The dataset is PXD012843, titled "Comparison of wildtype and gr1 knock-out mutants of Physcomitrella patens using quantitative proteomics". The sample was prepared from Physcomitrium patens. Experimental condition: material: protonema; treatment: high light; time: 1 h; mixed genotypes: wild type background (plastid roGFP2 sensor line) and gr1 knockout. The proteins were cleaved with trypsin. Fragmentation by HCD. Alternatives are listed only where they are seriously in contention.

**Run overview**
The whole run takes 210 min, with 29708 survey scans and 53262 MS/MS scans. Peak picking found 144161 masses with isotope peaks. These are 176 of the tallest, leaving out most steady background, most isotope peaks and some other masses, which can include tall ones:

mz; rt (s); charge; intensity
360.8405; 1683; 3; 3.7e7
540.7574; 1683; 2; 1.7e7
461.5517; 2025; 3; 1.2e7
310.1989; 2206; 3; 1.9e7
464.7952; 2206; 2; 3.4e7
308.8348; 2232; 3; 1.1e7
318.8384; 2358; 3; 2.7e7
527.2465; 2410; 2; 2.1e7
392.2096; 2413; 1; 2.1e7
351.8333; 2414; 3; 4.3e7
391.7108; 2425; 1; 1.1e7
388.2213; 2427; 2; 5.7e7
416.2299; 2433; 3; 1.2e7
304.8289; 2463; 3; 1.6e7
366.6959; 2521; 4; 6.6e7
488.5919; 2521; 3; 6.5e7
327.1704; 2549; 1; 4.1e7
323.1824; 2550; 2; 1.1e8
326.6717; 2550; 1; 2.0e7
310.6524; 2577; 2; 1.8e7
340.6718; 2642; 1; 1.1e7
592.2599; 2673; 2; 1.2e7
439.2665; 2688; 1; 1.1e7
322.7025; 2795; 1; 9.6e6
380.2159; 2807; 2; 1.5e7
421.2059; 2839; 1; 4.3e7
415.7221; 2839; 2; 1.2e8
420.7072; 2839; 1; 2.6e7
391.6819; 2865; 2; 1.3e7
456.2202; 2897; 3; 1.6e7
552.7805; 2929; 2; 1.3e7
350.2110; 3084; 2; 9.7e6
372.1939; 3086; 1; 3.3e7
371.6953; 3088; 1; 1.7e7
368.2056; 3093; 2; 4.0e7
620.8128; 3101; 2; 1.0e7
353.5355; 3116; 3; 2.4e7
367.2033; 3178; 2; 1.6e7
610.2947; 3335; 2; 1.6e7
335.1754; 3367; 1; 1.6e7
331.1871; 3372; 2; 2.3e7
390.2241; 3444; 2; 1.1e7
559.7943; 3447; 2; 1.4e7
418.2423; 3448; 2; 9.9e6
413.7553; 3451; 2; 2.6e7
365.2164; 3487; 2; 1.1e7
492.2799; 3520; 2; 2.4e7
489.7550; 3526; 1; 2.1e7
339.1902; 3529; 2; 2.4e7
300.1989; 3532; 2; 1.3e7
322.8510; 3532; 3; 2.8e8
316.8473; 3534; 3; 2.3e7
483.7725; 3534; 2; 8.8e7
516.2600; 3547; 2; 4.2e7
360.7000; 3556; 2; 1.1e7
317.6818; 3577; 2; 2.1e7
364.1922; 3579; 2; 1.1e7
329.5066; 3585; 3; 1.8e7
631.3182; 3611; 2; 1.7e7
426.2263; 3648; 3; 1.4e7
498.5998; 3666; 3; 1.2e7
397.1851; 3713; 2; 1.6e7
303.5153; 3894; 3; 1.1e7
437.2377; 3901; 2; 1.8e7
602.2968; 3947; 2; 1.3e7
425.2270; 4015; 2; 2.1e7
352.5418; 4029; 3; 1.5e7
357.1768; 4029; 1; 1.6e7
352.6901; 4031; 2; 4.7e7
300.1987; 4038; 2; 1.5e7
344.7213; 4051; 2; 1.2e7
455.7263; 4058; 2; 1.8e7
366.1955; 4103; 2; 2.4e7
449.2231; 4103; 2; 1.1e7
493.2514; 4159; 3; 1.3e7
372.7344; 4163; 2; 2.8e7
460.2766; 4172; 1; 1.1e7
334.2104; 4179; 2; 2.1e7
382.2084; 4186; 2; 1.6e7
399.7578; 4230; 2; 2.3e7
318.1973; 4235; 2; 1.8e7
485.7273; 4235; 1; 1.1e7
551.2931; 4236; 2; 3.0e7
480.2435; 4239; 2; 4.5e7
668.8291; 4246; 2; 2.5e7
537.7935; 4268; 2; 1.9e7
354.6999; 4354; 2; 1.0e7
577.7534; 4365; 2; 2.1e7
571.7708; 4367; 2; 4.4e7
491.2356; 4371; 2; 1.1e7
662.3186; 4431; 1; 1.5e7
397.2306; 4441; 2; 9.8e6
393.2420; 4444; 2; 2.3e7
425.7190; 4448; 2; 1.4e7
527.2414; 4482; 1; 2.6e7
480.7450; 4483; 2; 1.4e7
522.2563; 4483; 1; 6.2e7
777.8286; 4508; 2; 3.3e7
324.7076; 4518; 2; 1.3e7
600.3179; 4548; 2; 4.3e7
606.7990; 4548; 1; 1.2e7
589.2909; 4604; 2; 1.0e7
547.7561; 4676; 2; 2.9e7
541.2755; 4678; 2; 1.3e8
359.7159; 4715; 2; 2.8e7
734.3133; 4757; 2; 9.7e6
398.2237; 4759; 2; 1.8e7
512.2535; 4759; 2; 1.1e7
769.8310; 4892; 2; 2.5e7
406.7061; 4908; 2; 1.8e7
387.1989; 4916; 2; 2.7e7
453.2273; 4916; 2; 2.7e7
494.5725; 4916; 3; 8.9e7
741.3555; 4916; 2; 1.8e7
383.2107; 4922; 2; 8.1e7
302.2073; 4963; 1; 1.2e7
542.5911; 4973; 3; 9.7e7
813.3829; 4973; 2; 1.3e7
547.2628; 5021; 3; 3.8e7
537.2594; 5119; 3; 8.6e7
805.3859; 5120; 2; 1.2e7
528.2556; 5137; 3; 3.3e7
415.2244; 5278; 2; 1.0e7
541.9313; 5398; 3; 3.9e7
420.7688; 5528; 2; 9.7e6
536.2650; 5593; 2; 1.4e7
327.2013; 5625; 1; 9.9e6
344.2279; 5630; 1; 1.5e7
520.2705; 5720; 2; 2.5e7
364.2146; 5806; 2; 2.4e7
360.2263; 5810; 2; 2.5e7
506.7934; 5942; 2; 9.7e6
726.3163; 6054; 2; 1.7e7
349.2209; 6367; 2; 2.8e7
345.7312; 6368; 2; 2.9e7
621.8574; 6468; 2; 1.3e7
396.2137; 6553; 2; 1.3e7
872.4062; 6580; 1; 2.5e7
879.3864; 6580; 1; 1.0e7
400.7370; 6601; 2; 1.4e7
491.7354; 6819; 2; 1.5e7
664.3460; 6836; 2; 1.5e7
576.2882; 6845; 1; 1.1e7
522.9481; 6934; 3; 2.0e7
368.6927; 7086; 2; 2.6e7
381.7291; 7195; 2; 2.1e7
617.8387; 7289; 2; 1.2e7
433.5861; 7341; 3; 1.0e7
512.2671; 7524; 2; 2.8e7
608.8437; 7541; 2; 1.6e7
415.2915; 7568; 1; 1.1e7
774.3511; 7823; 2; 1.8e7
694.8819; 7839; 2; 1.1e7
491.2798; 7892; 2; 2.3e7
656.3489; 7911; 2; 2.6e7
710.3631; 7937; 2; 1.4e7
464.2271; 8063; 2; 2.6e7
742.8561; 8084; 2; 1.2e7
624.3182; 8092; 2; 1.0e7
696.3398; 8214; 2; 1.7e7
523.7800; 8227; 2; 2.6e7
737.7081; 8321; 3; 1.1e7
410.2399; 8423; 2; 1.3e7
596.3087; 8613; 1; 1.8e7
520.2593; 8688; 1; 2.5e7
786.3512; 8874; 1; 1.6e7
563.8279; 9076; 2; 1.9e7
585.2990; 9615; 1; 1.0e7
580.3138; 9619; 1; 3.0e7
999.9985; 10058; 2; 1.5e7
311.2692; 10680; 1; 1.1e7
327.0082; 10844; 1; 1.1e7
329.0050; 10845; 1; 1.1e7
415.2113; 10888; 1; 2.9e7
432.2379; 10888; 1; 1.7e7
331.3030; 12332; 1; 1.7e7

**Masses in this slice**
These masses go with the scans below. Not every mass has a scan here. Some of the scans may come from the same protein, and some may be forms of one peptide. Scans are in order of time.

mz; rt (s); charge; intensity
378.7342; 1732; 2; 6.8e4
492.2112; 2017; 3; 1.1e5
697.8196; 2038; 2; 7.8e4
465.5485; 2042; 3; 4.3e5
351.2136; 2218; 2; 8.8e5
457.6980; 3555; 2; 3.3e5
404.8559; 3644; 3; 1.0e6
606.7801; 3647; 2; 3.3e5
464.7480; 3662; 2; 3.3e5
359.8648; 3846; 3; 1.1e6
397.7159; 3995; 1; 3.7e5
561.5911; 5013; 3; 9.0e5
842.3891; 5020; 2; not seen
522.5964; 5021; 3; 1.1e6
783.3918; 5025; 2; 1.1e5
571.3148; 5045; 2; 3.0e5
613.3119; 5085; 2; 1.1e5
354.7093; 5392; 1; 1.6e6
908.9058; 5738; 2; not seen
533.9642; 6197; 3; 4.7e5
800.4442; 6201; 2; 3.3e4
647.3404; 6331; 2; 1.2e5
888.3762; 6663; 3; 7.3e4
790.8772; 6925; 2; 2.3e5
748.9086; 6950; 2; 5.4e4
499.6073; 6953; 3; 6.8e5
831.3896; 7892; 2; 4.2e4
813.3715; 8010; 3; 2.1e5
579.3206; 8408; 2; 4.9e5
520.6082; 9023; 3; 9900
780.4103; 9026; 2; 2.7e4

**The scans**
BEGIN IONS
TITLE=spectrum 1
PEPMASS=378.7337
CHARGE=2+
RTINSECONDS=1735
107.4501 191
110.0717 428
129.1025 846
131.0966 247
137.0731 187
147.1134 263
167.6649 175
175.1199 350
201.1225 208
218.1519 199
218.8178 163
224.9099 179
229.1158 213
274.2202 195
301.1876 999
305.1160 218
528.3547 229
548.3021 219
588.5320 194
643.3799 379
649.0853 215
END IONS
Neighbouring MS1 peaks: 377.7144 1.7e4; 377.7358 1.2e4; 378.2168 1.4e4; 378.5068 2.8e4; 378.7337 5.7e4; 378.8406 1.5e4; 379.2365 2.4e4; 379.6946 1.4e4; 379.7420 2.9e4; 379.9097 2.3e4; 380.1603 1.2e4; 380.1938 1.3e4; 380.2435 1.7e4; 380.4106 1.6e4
Top hit: LDVKPGK (likely)
From: a variant or close relative of Eukaryotic translation initiation factor 3 subunit A (LOC112277869, A0A2K1ICN3), if the peptide is right
Fragment ions:
129.1025	y1-H2O
147.1134	y1
201.1225	a2
229.1158	b2
301.1876	y3
528.3547	y5
643.3799	y6

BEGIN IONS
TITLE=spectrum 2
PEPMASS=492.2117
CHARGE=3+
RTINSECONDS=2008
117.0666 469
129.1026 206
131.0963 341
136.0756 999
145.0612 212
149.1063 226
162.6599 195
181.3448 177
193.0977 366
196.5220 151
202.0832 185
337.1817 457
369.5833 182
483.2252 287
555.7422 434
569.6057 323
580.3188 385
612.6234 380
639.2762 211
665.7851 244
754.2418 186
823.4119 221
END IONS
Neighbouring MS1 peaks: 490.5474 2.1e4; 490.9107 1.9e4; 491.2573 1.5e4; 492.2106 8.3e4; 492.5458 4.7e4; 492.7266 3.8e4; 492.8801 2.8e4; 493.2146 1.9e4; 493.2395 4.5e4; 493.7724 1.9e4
Top hit: SGGYGDDNEGGYRK (probable)
From: Uncharacterized protein (LOC112283797, A0A2K1KE26)
Fragment ions:
117.0666	a2
129.1026	y1-H2O
136.0756	imm. Y
145.0612	b2
202.0832	b3
555.7422	y10^2
580.3188	y5
665.7851	y12^2
823.4119	y7

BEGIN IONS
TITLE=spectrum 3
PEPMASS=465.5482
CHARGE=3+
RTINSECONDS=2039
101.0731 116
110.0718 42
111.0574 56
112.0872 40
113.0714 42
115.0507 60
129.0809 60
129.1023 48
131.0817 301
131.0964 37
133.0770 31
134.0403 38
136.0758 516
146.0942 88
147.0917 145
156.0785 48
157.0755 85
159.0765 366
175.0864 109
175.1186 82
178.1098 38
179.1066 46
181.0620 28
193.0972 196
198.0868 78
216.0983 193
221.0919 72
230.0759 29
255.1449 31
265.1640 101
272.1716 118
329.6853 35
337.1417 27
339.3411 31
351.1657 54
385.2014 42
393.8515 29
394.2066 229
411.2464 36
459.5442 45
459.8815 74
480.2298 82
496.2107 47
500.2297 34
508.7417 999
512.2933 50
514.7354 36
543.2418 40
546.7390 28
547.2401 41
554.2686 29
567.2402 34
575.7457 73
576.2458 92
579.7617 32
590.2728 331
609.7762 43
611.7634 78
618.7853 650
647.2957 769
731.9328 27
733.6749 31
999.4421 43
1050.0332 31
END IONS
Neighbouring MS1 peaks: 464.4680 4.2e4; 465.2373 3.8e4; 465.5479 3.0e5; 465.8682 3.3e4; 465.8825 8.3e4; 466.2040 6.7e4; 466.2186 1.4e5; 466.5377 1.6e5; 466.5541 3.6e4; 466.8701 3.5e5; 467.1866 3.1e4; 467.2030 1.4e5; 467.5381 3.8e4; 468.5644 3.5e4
Top hit: TGGYGGDEETRPR (confident)
From: Uncharacterized protein (LOC112283797, A0A2K1KE26)
Fragment ions:
112.0872	imm. R-NH3
115.0507	GG internal
131.0817	a2
136.0758	imm. Y
159.0765	b2
175.1186	y1
193.0972	GY-CO internal
198.0868	b3-H2O
216.0983	b3
221.0919	GY internal
230.0759	GGD internal
255.1449	y2-NH3
265.1640	y4^2
272.1716	y2
329.6853	y5^2
385.2014	y6-H2O^2
393.8515	y10^3
394.2066	y6^2
411.2464	y3-NH3
459.5442	precursor-H2O^3
459.8815	precursor-H2O^3 M+1
480.2298	y8^2
500.2297	y9-NH3^2
508.7417	y9^2
512.2933	y4-NH3
590.2728	y10^2
609.7762	y11-H2O^2
618.7853	y11^2
647.2957	y12^2
999.4421	y9-NH3

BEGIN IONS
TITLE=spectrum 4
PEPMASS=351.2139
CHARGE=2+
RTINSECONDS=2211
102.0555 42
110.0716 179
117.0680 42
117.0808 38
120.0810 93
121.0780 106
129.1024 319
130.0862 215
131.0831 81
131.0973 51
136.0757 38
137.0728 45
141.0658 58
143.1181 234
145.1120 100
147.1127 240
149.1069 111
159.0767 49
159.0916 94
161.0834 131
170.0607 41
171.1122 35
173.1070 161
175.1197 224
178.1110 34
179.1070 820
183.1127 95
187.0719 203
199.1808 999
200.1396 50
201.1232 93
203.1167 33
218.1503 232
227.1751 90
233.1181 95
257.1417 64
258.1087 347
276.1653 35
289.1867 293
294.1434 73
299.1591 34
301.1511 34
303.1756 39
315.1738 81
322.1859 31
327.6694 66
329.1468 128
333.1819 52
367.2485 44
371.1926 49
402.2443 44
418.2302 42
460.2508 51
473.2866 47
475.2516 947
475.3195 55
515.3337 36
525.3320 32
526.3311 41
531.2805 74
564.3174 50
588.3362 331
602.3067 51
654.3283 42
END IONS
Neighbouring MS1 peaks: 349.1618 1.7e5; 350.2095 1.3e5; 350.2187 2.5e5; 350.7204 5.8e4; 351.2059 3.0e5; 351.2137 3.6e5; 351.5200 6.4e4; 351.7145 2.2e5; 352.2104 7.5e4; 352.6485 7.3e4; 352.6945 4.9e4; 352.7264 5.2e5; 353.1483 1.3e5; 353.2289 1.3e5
Top hit: LIGEAAK (confident)
From: Uncharacterized protein (LOC112288048, A9T7Y9)
Fragment ions:
102.0555	imm. E
129.1024	y1-H2O
130.0862	y1-NH3
143.1181	IG-CO internal
147.1127	y1
159.0767	GE-CO internal
171.1122	IG internal
187.0719	GE internal
199.1808	a2
200.1396	y2-H2O
201.1232	y2-NH3
218.1503	y2
227.1751	b2
258.1087	GEA internal
289.1867	y3
329.1468	GEAA internal
371.1926	IGEA internal
418.2302	y4
475.2516	y5
588.3362	y6

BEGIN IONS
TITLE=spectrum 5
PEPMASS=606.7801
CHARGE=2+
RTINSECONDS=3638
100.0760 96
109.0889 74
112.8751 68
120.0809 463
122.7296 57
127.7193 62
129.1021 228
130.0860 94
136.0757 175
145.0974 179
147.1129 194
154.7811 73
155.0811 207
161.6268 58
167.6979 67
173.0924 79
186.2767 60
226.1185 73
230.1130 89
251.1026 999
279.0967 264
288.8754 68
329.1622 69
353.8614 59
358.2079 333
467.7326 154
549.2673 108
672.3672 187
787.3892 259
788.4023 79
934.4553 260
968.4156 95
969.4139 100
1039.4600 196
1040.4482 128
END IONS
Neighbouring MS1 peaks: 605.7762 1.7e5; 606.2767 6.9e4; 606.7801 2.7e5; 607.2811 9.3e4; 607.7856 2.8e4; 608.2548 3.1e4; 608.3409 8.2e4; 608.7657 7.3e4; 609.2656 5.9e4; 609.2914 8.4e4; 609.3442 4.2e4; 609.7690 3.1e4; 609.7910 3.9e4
Top hit: DYFDGKEPNK (confident)
From: Uncharacterized protein (LOC112288048, A9T7Y9)
Fragment ions:
120.0809	imm. F
129.1021	y1-H2O
130.0860	y1-NH3
136.0757	imm. Y
147.1129	y1
251.1026	a2
279.0967	b2
358.2079	y3
467.7326	y8^2
549.2673	y9^2
672.3672	y6
787.3892	y7
934.4553	y8

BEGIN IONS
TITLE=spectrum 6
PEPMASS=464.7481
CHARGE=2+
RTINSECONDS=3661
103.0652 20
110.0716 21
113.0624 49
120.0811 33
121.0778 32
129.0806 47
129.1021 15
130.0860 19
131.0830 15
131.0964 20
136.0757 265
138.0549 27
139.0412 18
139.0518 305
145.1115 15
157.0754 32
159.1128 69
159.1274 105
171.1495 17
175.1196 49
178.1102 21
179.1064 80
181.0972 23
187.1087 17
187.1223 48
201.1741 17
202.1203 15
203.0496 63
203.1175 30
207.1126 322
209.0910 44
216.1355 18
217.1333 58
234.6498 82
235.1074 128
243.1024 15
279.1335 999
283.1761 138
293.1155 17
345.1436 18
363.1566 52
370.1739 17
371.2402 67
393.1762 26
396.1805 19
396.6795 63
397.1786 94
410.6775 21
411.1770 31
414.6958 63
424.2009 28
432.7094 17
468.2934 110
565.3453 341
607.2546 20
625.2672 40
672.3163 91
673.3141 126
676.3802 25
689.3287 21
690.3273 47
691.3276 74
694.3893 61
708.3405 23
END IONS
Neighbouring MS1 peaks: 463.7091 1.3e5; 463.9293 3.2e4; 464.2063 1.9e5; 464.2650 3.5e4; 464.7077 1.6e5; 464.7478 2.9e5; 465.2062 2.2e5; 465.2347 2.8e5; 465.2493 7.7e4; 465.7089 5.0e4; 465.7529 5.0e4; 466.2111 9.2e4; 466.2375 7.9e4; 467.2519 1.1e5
Top hit: AYEPPPVR (confident)
From: Eukaryotic translation initiation factor 3 subunit A (LOC112277869, A0A2K1ICN3)
Fragment ions:
136.0757	imm. Y
175.1196	y1
207.1126	a2
234.6498	y4^2
235.1074	b2
283.1761	y5^2
371.2402	y3
468.2934	y4
565.3453	y5
676.3802	y6-H2O
694.3893	y6

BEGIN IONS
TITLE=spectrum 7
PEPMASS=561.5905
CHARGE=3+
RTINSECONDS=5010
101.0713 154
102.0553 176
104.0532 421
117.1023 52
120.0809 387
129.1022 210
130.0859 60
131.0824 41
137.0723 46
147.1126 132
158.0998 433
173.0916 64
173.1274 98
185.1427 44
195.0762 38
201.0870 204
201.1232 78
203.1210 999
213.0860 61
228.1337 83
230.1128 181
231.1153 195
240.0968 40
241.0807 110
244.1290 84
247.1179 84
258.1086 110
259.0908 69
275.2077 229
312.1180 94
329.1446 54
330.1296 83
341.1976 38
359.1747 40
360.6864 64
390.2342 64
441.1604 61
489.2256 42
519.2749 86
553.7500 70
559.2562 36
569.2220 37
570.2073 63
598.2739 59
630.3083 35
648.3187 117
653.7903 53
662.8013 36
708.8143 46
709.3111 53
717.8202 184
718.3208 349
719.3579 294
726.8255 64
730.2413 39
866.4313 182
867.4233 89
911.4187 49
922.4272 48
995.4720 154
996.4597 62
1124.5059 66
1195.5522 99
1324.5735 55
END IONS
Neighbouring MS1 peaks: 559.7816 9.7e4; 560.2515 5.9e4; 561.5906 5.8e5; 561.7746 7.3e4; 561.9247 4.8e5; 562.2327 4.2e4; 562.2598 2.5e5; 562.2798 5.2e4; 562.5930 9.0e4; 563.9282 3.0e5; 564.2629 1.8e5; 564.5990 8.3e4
Top hit: MVQEAEEFAEEDKK (confident)
From: Uncharacterized protein (LOC112288048, A9T7Y9)
Fragment ions:
101.0713	imm. Q
102.0553	imm. E
104.0532	imm. M
120.0809	imm. F
129.1022	y1-H2O
130.0859	y1-NH3
147.1126	y1
173.0916	EA-CO internal
201.0870	EA internal
203.1210	a2
228.1337	VQ internal
230.1128	QE-CO internal
231.1153	b2
240.0968	QE-H2O internal
241.0807	EE-H2O internal
244.1290	DK internal
258.1086	QE internal
259.0908	EE internal
275.2077	y2
312.1180	EAE-H2O internal
329.1446	QEA internal
330.1296	EAE internal
359.1747	b3
390.2342	y3
489.2256	y8-H2O^2
519.2749	y4
553.7500	y9-H2O^2
559.2562	b5
598.2739	y10^2
630.3083	y5-H2O
648.3187	y5
653.7903	y11-H2O^2
662.8013	y11^2
717.8202	y12-H2O^2
718.3208	y12-NH3^2
719.3579	y6
726.8255	y12^2
866.4313	y7
995.4720	y8
1124.5059	y9
1195.5522	y10
1324.5735	y11

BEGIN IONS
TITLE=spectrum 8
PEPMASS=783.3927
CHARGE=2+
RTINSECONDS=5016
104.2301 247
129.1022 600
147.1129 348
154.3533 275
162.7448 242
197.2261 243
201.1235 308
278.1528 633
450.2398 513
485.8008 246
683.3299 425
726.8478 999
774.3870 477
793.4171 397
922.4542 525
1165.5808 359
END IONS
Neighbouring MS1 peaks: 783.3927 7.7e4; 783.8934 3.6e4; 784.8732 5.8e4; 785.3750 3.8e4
Top hit: ISAEDKETIETAMK (confident)
From: Uncharacterized protein (LOC112288048, A9T7Y9)
Fragment ions:
129.1022	y1-H2O
147.1129	y1
201.1235	b2
278.1528	y2
450.2398	y4
683.3299	y12^2
726.8478	y13^2
774.3870	precursor-H2O^2
793.4171	y7
922.4542	y8
1165.5808	y10

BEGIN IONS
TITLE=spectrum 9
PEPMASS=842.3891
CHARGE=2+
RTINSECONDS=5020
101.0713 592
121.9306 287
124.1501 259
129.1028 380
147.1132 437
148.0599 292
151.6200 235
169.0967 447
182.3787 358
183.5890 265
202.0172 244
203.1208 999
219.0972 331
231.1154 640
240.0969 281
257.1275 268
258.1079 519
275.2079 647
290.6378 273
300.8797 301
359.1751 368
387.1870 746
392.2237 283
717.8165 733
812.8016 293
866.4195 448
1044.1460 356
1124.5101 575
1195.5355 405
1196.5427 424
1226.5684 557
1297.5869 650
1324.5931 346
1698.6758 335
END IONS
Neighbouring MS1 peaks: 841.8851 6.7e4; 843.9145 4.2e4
Top hit: MVQEAEEFAEEDKK selected as M+1 (confident)
From: Uncharacterized protein (LOC112288048, A9T7Y9)
Fragment ions:
101.0713	imm. Q
129.1028	y1-H2O
147.1132	y1
203.1208	a2
231.1154	b2
275.2079	y2
359.1751	b3
717.8165	y12-H2O^2
866.4195	y7
1124.5101	y9
1195.5355	y10
1196.5427	y10 M+1
1324.5931	y11

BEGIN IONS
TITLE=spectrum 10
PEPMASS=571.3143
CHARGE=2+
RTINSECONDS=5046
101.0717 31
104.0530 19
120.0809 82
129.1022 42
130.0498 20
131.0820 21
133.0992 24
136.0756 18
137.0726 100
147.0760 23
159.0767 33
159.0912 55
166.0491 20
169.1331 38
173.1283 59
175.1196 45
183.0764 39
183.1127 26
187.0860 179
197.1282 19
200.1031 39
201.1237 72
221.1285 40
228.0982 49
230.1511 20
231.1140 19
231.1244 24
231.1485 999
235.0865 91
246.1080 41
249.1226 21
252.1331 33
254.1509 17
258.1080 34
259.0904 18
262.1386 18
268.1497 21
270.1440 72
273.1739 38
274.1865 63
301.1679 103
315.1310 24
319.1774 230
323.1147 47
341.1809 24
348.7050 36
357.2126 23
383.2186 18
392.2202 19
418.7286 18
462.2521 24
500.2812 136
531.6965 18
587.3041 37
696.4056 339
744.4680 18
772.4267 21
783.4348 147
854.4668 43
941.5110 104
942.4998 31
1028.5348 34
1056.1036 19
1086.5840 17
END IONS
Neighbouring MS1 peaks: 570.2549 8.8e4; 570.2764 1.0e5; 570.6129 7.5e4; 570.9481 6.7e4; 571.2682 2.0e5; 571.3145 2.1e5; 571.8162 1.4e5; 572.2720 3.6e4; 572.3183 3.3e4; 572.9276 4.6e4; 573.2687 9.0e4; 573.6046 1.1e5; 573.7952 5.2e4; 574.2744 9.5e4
Top hit: LSSASPVPEVR (confident)
From: Eukaryotic translation initiation factor 3 subunit A (LOC112277869, A0A2K1ICN3)
Fragment ions:
173.1283	a2
175.1196	y1
183.1127	b2-H2O
201.1237	b2
228.0982	SSA-H2O internal
246.1080	SSA internal
270.1440	b3-H2O
274.1865	y2
341.1809	b4-H2O
348.7050	y6^2
383.2186	y7-H2O^2
392.2202	y7^2
418.7286	y8-H2O^2
462.2521	y9-H2O^2
500.2812	y4
696.4056	y6
783.4348	y7
854.4668	y8
941.5110	y9
1028.5348	y10

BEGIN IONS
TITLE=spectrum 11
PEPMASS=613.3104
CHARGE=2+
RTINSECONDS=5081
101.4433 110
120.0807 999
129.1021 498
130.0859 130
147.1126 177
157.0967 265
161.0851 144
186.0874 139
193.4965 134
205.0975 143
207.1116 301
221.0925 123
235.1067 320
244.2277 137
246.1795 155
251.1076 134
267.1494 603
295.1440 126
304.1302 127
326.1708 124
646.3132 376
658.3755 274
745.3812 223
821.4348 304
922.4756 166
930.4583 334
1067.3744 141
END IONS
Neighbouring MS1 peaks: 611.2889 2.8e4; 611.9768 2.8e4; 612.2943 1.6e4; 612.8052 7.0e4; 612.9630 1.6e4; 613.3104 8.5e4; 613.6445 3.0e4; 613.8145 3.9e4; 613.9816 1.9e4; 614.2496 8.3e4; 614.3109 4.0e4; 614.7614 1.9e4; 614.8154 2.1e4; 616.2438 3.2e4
Top hit: GVM(ox)TYVSPEVK (confident)
From: Eukaryotic translation initiation factor 3 subunit A (LOC112277869, A0A2K1ICN3)
Fragment ions:
129.1021	a2
130.0859	y1-NH3
147.1126	y1
157.0967	b2
246.1795	y2
304.1302	b3
326.1708	PEV internal
658.3755	y6
821.4348	y7
922.4756	y8

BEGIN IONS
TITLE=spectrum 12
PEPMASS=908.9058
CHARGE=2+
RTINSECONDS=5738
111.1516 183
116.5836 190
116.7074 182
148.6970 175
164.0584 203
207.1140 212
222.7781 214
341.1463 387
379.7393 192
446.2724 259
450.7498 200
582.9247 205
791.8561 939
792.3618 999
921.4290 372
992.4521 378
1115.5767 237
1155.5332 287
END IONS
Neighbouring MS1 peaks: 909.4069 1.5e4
Top hit: FSPGGESYASGSEDGTIR (probable)
From: Serine-threonine kinase receptor-associated protein (LOC112280169, A9RS01)
Fragment ions:
207.1140	a2
341.1463	PGGE internal
446.2724	y4
791.8561	y16^2
792.3618	y16^2 M+1
921.4290	y9
992.4521	y10
1155.5332	y11

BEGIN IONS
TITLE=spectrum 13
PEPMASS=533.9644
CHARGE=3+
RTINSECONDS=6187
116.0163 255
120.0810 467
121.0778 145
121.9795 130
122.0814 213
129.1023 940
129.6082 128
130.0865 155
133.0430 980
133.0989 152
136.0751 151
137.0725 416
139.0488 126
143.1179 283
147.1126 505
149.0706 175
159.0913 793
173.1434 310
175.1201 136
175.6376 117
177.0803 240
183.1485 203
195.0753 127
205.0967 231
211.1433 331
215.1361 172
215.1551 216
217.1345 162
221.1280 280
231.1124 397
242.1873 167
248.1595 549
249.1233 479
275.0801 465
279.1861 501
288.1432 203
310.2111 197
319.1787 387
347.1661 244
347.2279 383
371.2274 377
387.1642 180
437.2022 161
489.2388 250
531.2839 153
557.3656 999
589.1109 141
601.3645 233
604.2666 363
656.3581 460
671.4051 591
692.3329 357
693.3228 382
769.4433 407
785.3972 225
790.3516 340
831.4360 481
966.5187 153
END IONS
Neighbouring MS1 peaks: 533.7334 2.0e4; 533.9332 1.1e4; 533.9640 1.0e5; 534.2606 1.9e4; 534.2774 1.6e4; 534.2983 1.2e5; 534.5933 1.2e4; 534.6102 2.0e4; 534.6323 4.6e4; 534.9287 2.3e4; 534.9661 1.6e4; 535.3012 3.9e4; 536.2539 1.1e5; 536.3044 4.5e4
Top hit: LKEVEGIC(cam)NPIVTK (confident)
From: Uncharacterized protein (LOC112288048, A9T7Y9)
Fragment ions:
129.1023	y1-H2O
130.0865	y1-NH3
133.0430	imm. C(cam)
147.1126	y1
242.1873	b2
248.1595	y2
279.1861	y5^2
310.2111	PIV internal
347.2279	y3
371.2274	b3
557.3656	y5
656.3581	b6
671.4051	y6
769.4433	b7
831.4360	y7

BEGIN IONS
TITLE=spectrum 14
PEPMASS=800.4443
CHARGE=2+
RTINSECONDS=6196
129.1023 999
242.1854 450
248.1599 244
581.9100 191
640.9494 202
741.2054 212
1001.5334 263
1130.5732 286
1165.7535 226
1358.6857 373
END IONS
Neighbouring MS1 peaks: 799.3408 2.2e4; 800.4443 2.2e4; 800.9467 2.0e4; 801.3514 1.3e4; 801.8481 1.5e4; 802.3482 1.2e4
Top hit: LKEVEGIC(cam)NPIVTK (probable)
From: Uncharacterized protein (LOC112288048, A9T7Y9)
Fragment ions:
129.1023	y1-H2O
242.1854	b2
248.1599	y2
1001.5334	y9
1130.5732	y10
1358.6857	y12

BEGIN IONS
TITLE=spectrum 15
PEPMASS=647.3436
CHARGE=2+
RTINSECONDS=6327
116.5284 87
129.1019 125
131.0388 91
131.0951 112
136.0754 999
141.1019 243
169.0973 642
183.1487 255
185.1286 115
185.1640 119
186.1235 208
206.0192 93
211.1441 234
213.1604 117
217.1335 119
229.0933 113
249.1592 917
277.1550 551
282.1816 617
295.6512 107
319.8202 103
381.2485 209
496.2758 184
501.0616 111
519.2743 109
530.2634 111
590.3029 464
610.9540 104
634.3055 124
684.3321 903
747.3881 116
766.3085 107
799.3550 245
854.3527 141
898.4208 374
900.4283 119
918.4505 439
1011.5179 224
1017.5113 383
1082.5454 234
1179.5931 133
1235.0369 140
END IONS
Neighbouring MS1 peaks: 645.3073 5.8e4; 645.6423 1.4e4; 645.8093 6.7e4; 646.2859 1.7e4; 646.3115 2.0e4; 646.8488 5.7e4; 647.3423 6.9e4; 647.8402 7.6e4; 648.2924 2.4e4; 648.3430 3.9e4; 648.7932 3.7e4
Top hit: unidentified

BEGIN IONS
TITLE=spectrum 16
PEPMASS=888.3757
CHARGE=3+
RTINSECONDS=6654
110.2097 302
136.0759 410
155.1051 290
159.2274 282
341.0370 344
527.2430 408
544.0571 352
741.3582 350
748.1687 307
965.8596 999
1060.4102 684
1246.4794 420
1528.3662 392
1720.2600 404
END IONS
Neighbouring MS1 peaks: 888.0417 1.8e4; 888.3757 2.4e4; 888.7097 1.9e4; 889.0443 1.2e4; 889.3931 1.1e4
Top hit: LYQAAGGAPGAGASEDGESDDESHEEL selected as M+1 (possible)
From: Uncharacterized protein (LOC112288048, A9T7Y9), if the peptide is right
Fragment ions:
136.0759	imm. Y
527.2430	y4
965.8596	y19^2
1060.4102	y9
1246.4794	y11

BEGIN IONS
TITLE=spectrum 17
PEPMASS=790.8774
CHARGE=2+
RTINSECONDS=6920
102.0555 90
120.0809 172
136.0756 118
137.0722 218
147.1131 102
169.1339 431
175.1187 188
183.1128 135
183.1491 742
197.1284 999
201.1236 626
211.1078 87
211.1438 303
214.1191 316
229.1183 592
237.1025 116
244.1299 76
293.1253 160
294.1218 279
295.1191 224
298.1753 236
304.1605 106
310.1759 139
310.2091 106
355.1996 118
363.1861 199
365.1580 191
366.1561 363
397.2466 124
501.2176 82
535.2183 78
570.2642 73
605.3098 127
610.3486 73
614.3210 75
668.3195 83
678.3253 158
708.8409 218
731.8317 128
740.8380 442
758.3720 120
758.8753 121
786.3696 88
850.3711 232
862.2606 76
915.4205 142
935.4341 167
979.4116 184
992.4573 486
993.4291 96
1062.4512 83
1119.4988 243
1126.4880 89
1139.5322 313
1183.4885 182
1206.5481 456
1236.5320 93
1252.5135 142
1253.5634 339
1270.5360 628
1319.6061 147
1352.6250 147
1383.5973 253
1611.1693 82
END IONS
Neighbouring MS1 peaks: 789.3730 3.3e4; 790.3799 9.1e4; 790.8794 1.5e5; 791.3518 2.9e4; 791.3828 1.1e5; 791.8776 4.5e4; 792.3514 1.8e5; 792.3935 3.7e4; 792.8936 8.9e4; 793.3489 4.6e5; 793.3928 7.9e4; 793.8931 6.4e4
Top hit: EVVNFGSQDLESEK (confident)
From: Eukaryotic translation initiation factor 3 subunit A (LOC112277869, A0A2K1ICN3)
Fragment ions:
102.0555	a1
120.0809	imm. F
147.1131	y1
201.1236	a2
211.1078	b2-H2O
229.1183	b2
310.1759	b3-H2O
363.1861	y3
570.2642	y10^2
605.3098	y5
668.3195	y12-NH3^2
935.4341	y8
992.4573	y9
1139.5322	y10
1236.5320	y11-NH3
1253.5634	y11
1352.6250	y12

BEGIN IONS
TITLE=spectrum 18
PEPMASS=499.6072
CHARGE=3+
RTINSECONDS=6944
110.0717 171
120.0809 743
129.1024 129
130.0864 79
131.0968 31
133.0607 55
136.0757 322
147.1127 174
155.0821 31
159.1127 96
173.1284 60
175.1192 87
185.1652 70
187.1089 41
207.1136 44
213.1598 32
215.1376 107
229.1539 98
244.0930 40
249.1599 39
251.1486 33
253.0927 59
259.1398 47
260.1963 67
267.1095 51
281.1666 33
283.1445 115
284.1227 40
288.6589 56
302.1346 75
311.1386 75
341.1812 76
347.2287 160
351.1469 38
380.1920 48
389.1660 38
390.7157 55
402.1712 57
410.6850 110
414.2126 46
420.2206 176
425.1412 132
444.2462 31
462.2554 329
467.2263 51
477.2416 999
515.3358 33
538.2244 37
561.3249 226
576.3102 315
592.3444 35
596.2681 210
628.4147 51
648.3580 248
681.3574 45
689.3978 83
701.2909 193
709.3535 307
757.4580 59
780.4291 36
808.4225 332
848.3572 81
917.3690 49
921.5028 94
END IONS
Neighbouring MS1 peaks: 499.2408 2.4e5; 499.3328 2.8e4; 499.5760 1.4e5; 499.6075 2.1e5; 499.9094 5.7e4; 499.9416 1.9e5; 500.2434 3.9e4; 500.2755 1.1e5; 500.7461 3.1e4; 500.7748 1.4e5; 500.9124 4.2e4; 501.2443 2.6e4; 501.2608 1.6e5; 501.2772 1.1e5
Top hit: TDIHEIVLVGGSTR (confident)
From: Uncharacterized protein (LOC112288048, A9T7Y9)
Fragment ions:
110.0717	imm. H
175.1192	y1
259.1398	y2-NH3
288.6589	y6^2
380.1920	IHE internal
420.2206	y4
467.2263	b4
477.2416	y5
576.3102	y6
596.2681	b5
681.3574	a6
689.3978	y7
709.3535	b6
780.4291	a7
808.4225	b7
921.5028	b8
Probable co-eluting peptide: YLHDGDFSVDSLK/3 at m/z 499.24, with y1 147.1127, y2 260.1963, y3 347.2287, b3 414.2126, y4 462.2554, y5 561.3249, y6 648.3580, b6 701.2909, b7 848.3572

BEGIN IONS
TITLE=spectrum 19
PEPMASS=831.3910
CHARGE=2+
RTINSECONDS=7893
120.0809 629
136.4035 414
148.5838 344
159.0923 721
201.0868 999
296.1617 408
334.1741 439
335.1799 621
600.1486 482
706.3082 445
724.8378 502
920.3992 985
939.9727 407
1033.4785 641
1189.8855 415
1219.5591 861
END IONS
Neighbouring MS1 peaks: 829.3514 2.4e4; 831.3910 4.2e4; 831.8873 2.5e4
Top hit: EALEWLDENQSAEK (probable)
From: Uncharacterized protein (LOC112288048, A9T7Y9)
Fragment ions:
159.0923	imm. W
201.0868	b2
296.1617	b3-H2O
920.3992	y8
1033.4785	y9
1219.5591	y10

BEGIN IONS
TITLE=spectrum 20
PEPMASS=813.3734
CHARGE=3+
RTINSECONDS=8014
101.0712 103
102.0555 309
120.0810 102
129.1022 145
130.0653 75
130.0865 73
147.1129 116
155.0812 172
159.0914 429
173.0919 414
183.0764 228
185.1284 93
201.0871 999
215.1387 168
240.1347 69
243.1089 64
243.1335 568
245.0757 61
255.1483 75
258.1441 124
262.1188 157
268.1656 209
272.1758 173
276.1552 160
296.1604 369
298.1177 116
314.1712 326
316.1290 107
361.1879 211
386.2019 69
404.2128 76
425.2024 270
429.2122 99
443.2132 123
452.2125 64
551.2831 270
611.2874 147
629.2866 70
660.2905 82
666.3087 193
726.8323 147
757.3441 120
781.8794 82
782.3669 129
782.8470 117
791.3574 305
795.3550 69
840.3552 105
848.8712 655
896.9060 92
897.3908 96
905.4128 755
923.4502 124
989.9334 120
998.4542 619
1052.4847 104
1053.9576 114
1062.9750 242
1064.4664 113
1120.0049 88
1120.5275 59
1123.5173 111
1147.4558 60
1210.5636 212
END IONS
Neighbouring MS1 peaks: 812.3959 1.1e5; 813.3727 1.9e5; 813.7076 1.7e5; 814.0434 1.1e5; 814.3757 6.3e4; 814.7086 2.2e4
Top hit: EALEWLDENQSAEKEDFQEK (confident)
From: Uncharacterized protein (LOC112288048, A9T7Y9)
Fragment ions:
101.0712	imm. Q
102.0555	a1
120.0810	imm. F
129.1022	y1-H2O
130.0865	y1-NH3
147.1129	y1
159.0914	imm. W
173.0919	a2
183.0764	b2-H2O
185.1284	AL internal
201.0871	b2
215.1387	LE-CO internal
243.1089	NQ internal
243.1335	LE internal
245.0757	DE internal
258.1441	y2-H2O
276.1552	y2
296.1604	b3-H2O
298.1177	EW-H2O internal
314.1712	b3
316.1290	EW internal
386.2019	y3-H2O
404.2128	y3
425.2024	b4-H2O
429.2122	LEW internal
443.2132	b4
551.2831	y4
611.2874	b5-H2O
629.2866	b5
666.3087	y5
726.8323	y12^2
782.8470	y13-NH3^2
791.3574	y13^2
795.3550	y6
840.3552	y14-NH3^2
848.8712	y14^2
896.9060	y15-NH3^2
905.4128	y15^2
923.4502	y7
989.9334	y16-NH3^2
998.4542	y16^2
1052.4847	y8
1053.9576	y17-H2O^2
1062.9750	y17^2
1123.5173	y9
1210.5636	y10

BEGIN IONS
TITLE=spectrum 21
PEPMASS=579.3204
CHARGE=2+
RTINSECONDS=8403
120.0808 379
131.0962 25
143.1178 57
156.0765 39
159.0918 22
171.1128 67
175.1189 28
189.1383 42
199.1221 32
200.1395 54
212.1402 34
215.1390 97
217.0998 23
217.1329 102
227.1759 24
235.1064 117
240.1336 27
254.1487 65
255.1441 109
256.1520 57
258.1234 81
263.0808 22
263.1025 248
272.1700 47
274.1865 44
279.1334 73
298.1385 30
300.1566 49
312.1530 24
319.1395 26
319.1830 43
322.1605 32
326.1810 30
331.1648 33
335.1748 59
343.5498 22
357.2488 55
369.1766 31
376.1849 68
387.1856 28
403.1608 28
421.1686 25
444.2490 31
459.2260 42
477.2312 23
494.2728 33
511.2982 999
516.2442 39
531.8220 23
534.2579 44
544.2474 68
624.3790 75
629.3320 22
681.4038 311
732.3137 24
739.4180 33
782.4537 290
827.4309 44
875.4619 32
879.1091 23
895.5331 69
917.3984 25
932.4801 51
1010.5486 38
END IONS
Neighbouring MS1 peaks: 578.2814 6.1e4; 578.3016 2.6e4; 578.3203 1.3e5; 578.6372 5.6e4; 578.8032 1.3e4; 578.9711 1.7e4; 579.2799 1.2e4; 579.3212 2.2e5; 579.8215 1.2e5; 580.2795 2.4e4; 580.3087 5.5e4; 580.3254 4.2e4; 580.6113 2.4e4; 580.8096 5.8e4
Top hit: FDLTGIPAAPR (confident)
From: Uncharacterized protein (LOC112288048, A9T7Y9)
Fragment ions:
120.0808	imm. F
143.1178	GI-CO internal
171.1128	GI internal
175.1189	y1
215.1390	LT internal
235.1064	a2
240.1336	PAA internal
255.1441	y2-NH3
256.1520	y5^2
263.1025	b2
272.1700	y2
326.1810	y3-NH3
376.1849	b3
387.1856	DLTG internal
459.2260	b4-H2O
477.2312	b4
494.2728	y5-NH3
511.2982	y5
516.2442	b5-H2O
534.2579	b5
624.3790	y6
629.3320	b6-H2O
681.4038	y7
782.4537	y8
895.5331	y9
1010.5486	y10

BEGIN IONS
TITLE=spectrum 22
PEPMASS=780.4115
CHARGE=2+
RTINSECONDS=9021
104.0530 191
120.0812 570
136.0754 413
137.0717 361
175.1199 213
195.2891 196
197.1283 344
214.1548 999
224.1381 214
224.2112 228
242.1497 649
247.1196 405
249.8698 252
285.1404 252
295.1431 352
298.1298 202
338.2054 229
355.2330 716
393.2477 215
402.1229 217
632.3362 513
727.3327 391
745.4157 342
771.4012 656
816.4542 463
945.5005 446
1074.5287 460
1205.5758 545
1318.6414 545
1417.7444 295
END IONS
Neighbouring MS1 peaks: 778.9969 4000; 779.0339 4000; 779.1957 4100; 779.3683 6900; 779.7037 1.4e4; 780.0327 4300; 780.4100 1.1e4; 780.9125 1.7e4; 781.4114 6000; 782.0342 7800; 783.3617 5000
Top hit: QLLMEEALSEQIR (confident)
From: Eukaryotic translation initiation factor 3 subunit A (LOC112277869, A0A2K1ICN3)
Fragment ions:
104.0530	imm. M
175.1199	y1
214.1548	a2
224.1381	b2-H2O
242.1497	b2
338.2054	b3-NH3
355.2330	b3
632.3362	y5
727.3327	b6-NH3
745.4157	y6
771.4012	precursor-H2O^2
816.4542	y7
945.5005	y8
1074.5287	y9
1205.5758	y10
1318.6414	y11

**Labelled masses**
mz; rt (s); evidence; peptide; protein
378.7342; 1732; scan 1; LDVKPGK (uncertain); a variant or close relative of Eukaryotic translation initiation factor 3 subunit A (A0A2K1ICN3), if the peptide is right
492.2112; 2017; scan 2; SGGYGDDNEGGYRK; Uncharacterized protein (A0A2K1KE26)
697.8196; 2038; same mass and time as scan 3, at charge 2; TGGYGGDEETRPR; Uncharacterized protein (A0A2K1KE26)
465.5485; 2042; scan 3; TGGYGGDEETRPR; Uncharacterized protein (A0A2K1KE26)
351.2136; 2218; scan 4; LIGEAAK; Uncharacterized protein (A9T7Y9)
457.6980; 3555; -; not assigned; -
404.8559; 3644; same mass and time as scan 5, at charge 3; DYFDGKEPNK; Uncharacterized protein (A9T7Y9)
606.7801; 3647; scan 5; DYFDGKEPNK; Uncharacterized protein (A9T7Y9)
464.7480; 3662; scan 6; AYEPPPVR; Eukaryotic translation initiation factor 3 subunit A (A0A2K1ICN3)
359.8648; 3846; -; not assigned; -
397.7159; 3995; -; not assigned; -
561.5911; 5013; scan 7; MVQEAEEFAEEDKK; Uncharacterized protein (A9T7Y9)
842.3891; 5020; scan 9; MVQEAEEFAEEDKK selected as M+1; Uncharacterized protein (A9T7Y9)
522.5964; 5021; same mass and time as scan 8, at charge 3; ISAEDKETIETAMK; Uncharacterized protein (A9T7Y9)
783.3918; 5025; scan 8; ISAEDKETIETAMK; Uncharacterized protein (A9T7Y9)
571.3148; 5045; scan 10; LSSASPVPEVR; Eukaryotic translation initiation factor 3 subunit A (A0A2K1ICN3)
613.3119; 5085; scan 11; GVM(ox)TYVSPEVK; Eukaryotic translation initiation factor 3 subunit A (A0A2K1ICN3)
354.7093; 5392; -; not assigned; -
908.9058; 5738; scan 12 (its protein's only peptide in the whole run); FSPGGESYASGSEDGTIR; Serine-threonine kinase receptor-associated protein (A9RS01) (rests on one peptide)
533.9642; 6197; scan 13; LKEVEGIC(cam)NPIVTK; Uncharacterized protein (A9T7Y9)
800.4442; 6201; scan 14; LKEVEGIC(cam)NPIVTK; Uncharacterized protein (A9T7Y9)
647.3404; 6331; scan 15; not assigned; -
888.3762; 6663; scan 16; LYQAAGGAPGAGASEDGESDDESHEEL selected as M+1 (uncertain); Uncharacterized protein (A9T7Y9), if the peptide is right
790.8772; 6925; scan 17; EVVNFGSQDLESEK; Eukaryotic translation initiation factor 3 subunit A (A0A2K1ICN3)
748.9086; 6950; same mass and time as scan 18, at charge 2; TDIHEIVLVGGSTR; Uncharacterized protein (A9T7Y9)
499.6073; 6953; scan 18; TDIHEIVLVGGSTR; Uncharacterized protein (A9T7Y9)
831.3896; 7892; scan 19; EALEWLDENQSAEK; Uncharacterized protein (A9T7Y9)
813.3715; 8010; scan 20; EALEWLDENQSAEKEDFQEK; Uncharacterized protein (A9T7Y9)
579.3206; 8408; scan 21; FDLTGIPAAPR; Uncharacterized protein (A9T7Y9)
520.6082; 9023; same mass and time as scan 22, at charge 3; QLLMEEALSEQIR; Eukaryotic translation initiation factor 3 subunit A (A0A2K1ICN3)
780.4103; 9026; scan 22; QLLMEEALSEQIR; Eukaryotic translation initiation factor 3 subunit A (A0A2K1ICN3)

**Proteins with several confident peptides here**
- Scans 2 and 3: 2 peptides of Uncharacterized protein (LOC112283797, A0A2K1KE26). These scans cover residues 39-52 and 67-79 of its 239 residues.
- Scans 4, 5, 7, 8, 9, 13, 14, 18, 19, 20 and 21: 9 peptides of Uncharacterized protein (LOC112288048, A9T7Y9). These scans cover residues 77-83, 356-369, 379-388, 486-496, 545-558 and 588-635 of its 662 residues. Scan 16 may belong here too.
- Scans 6, 10, 11, 17 and 22: 5 peptides of Eukaryotic translation initiation factor 3 subunit A (LOC112277869, A0A2K1ICN3). These scans cover residues 385-395, 428-438, 504-517, 663-675 and 954-961 of its 1021 residues. Scan 1 may belong here too.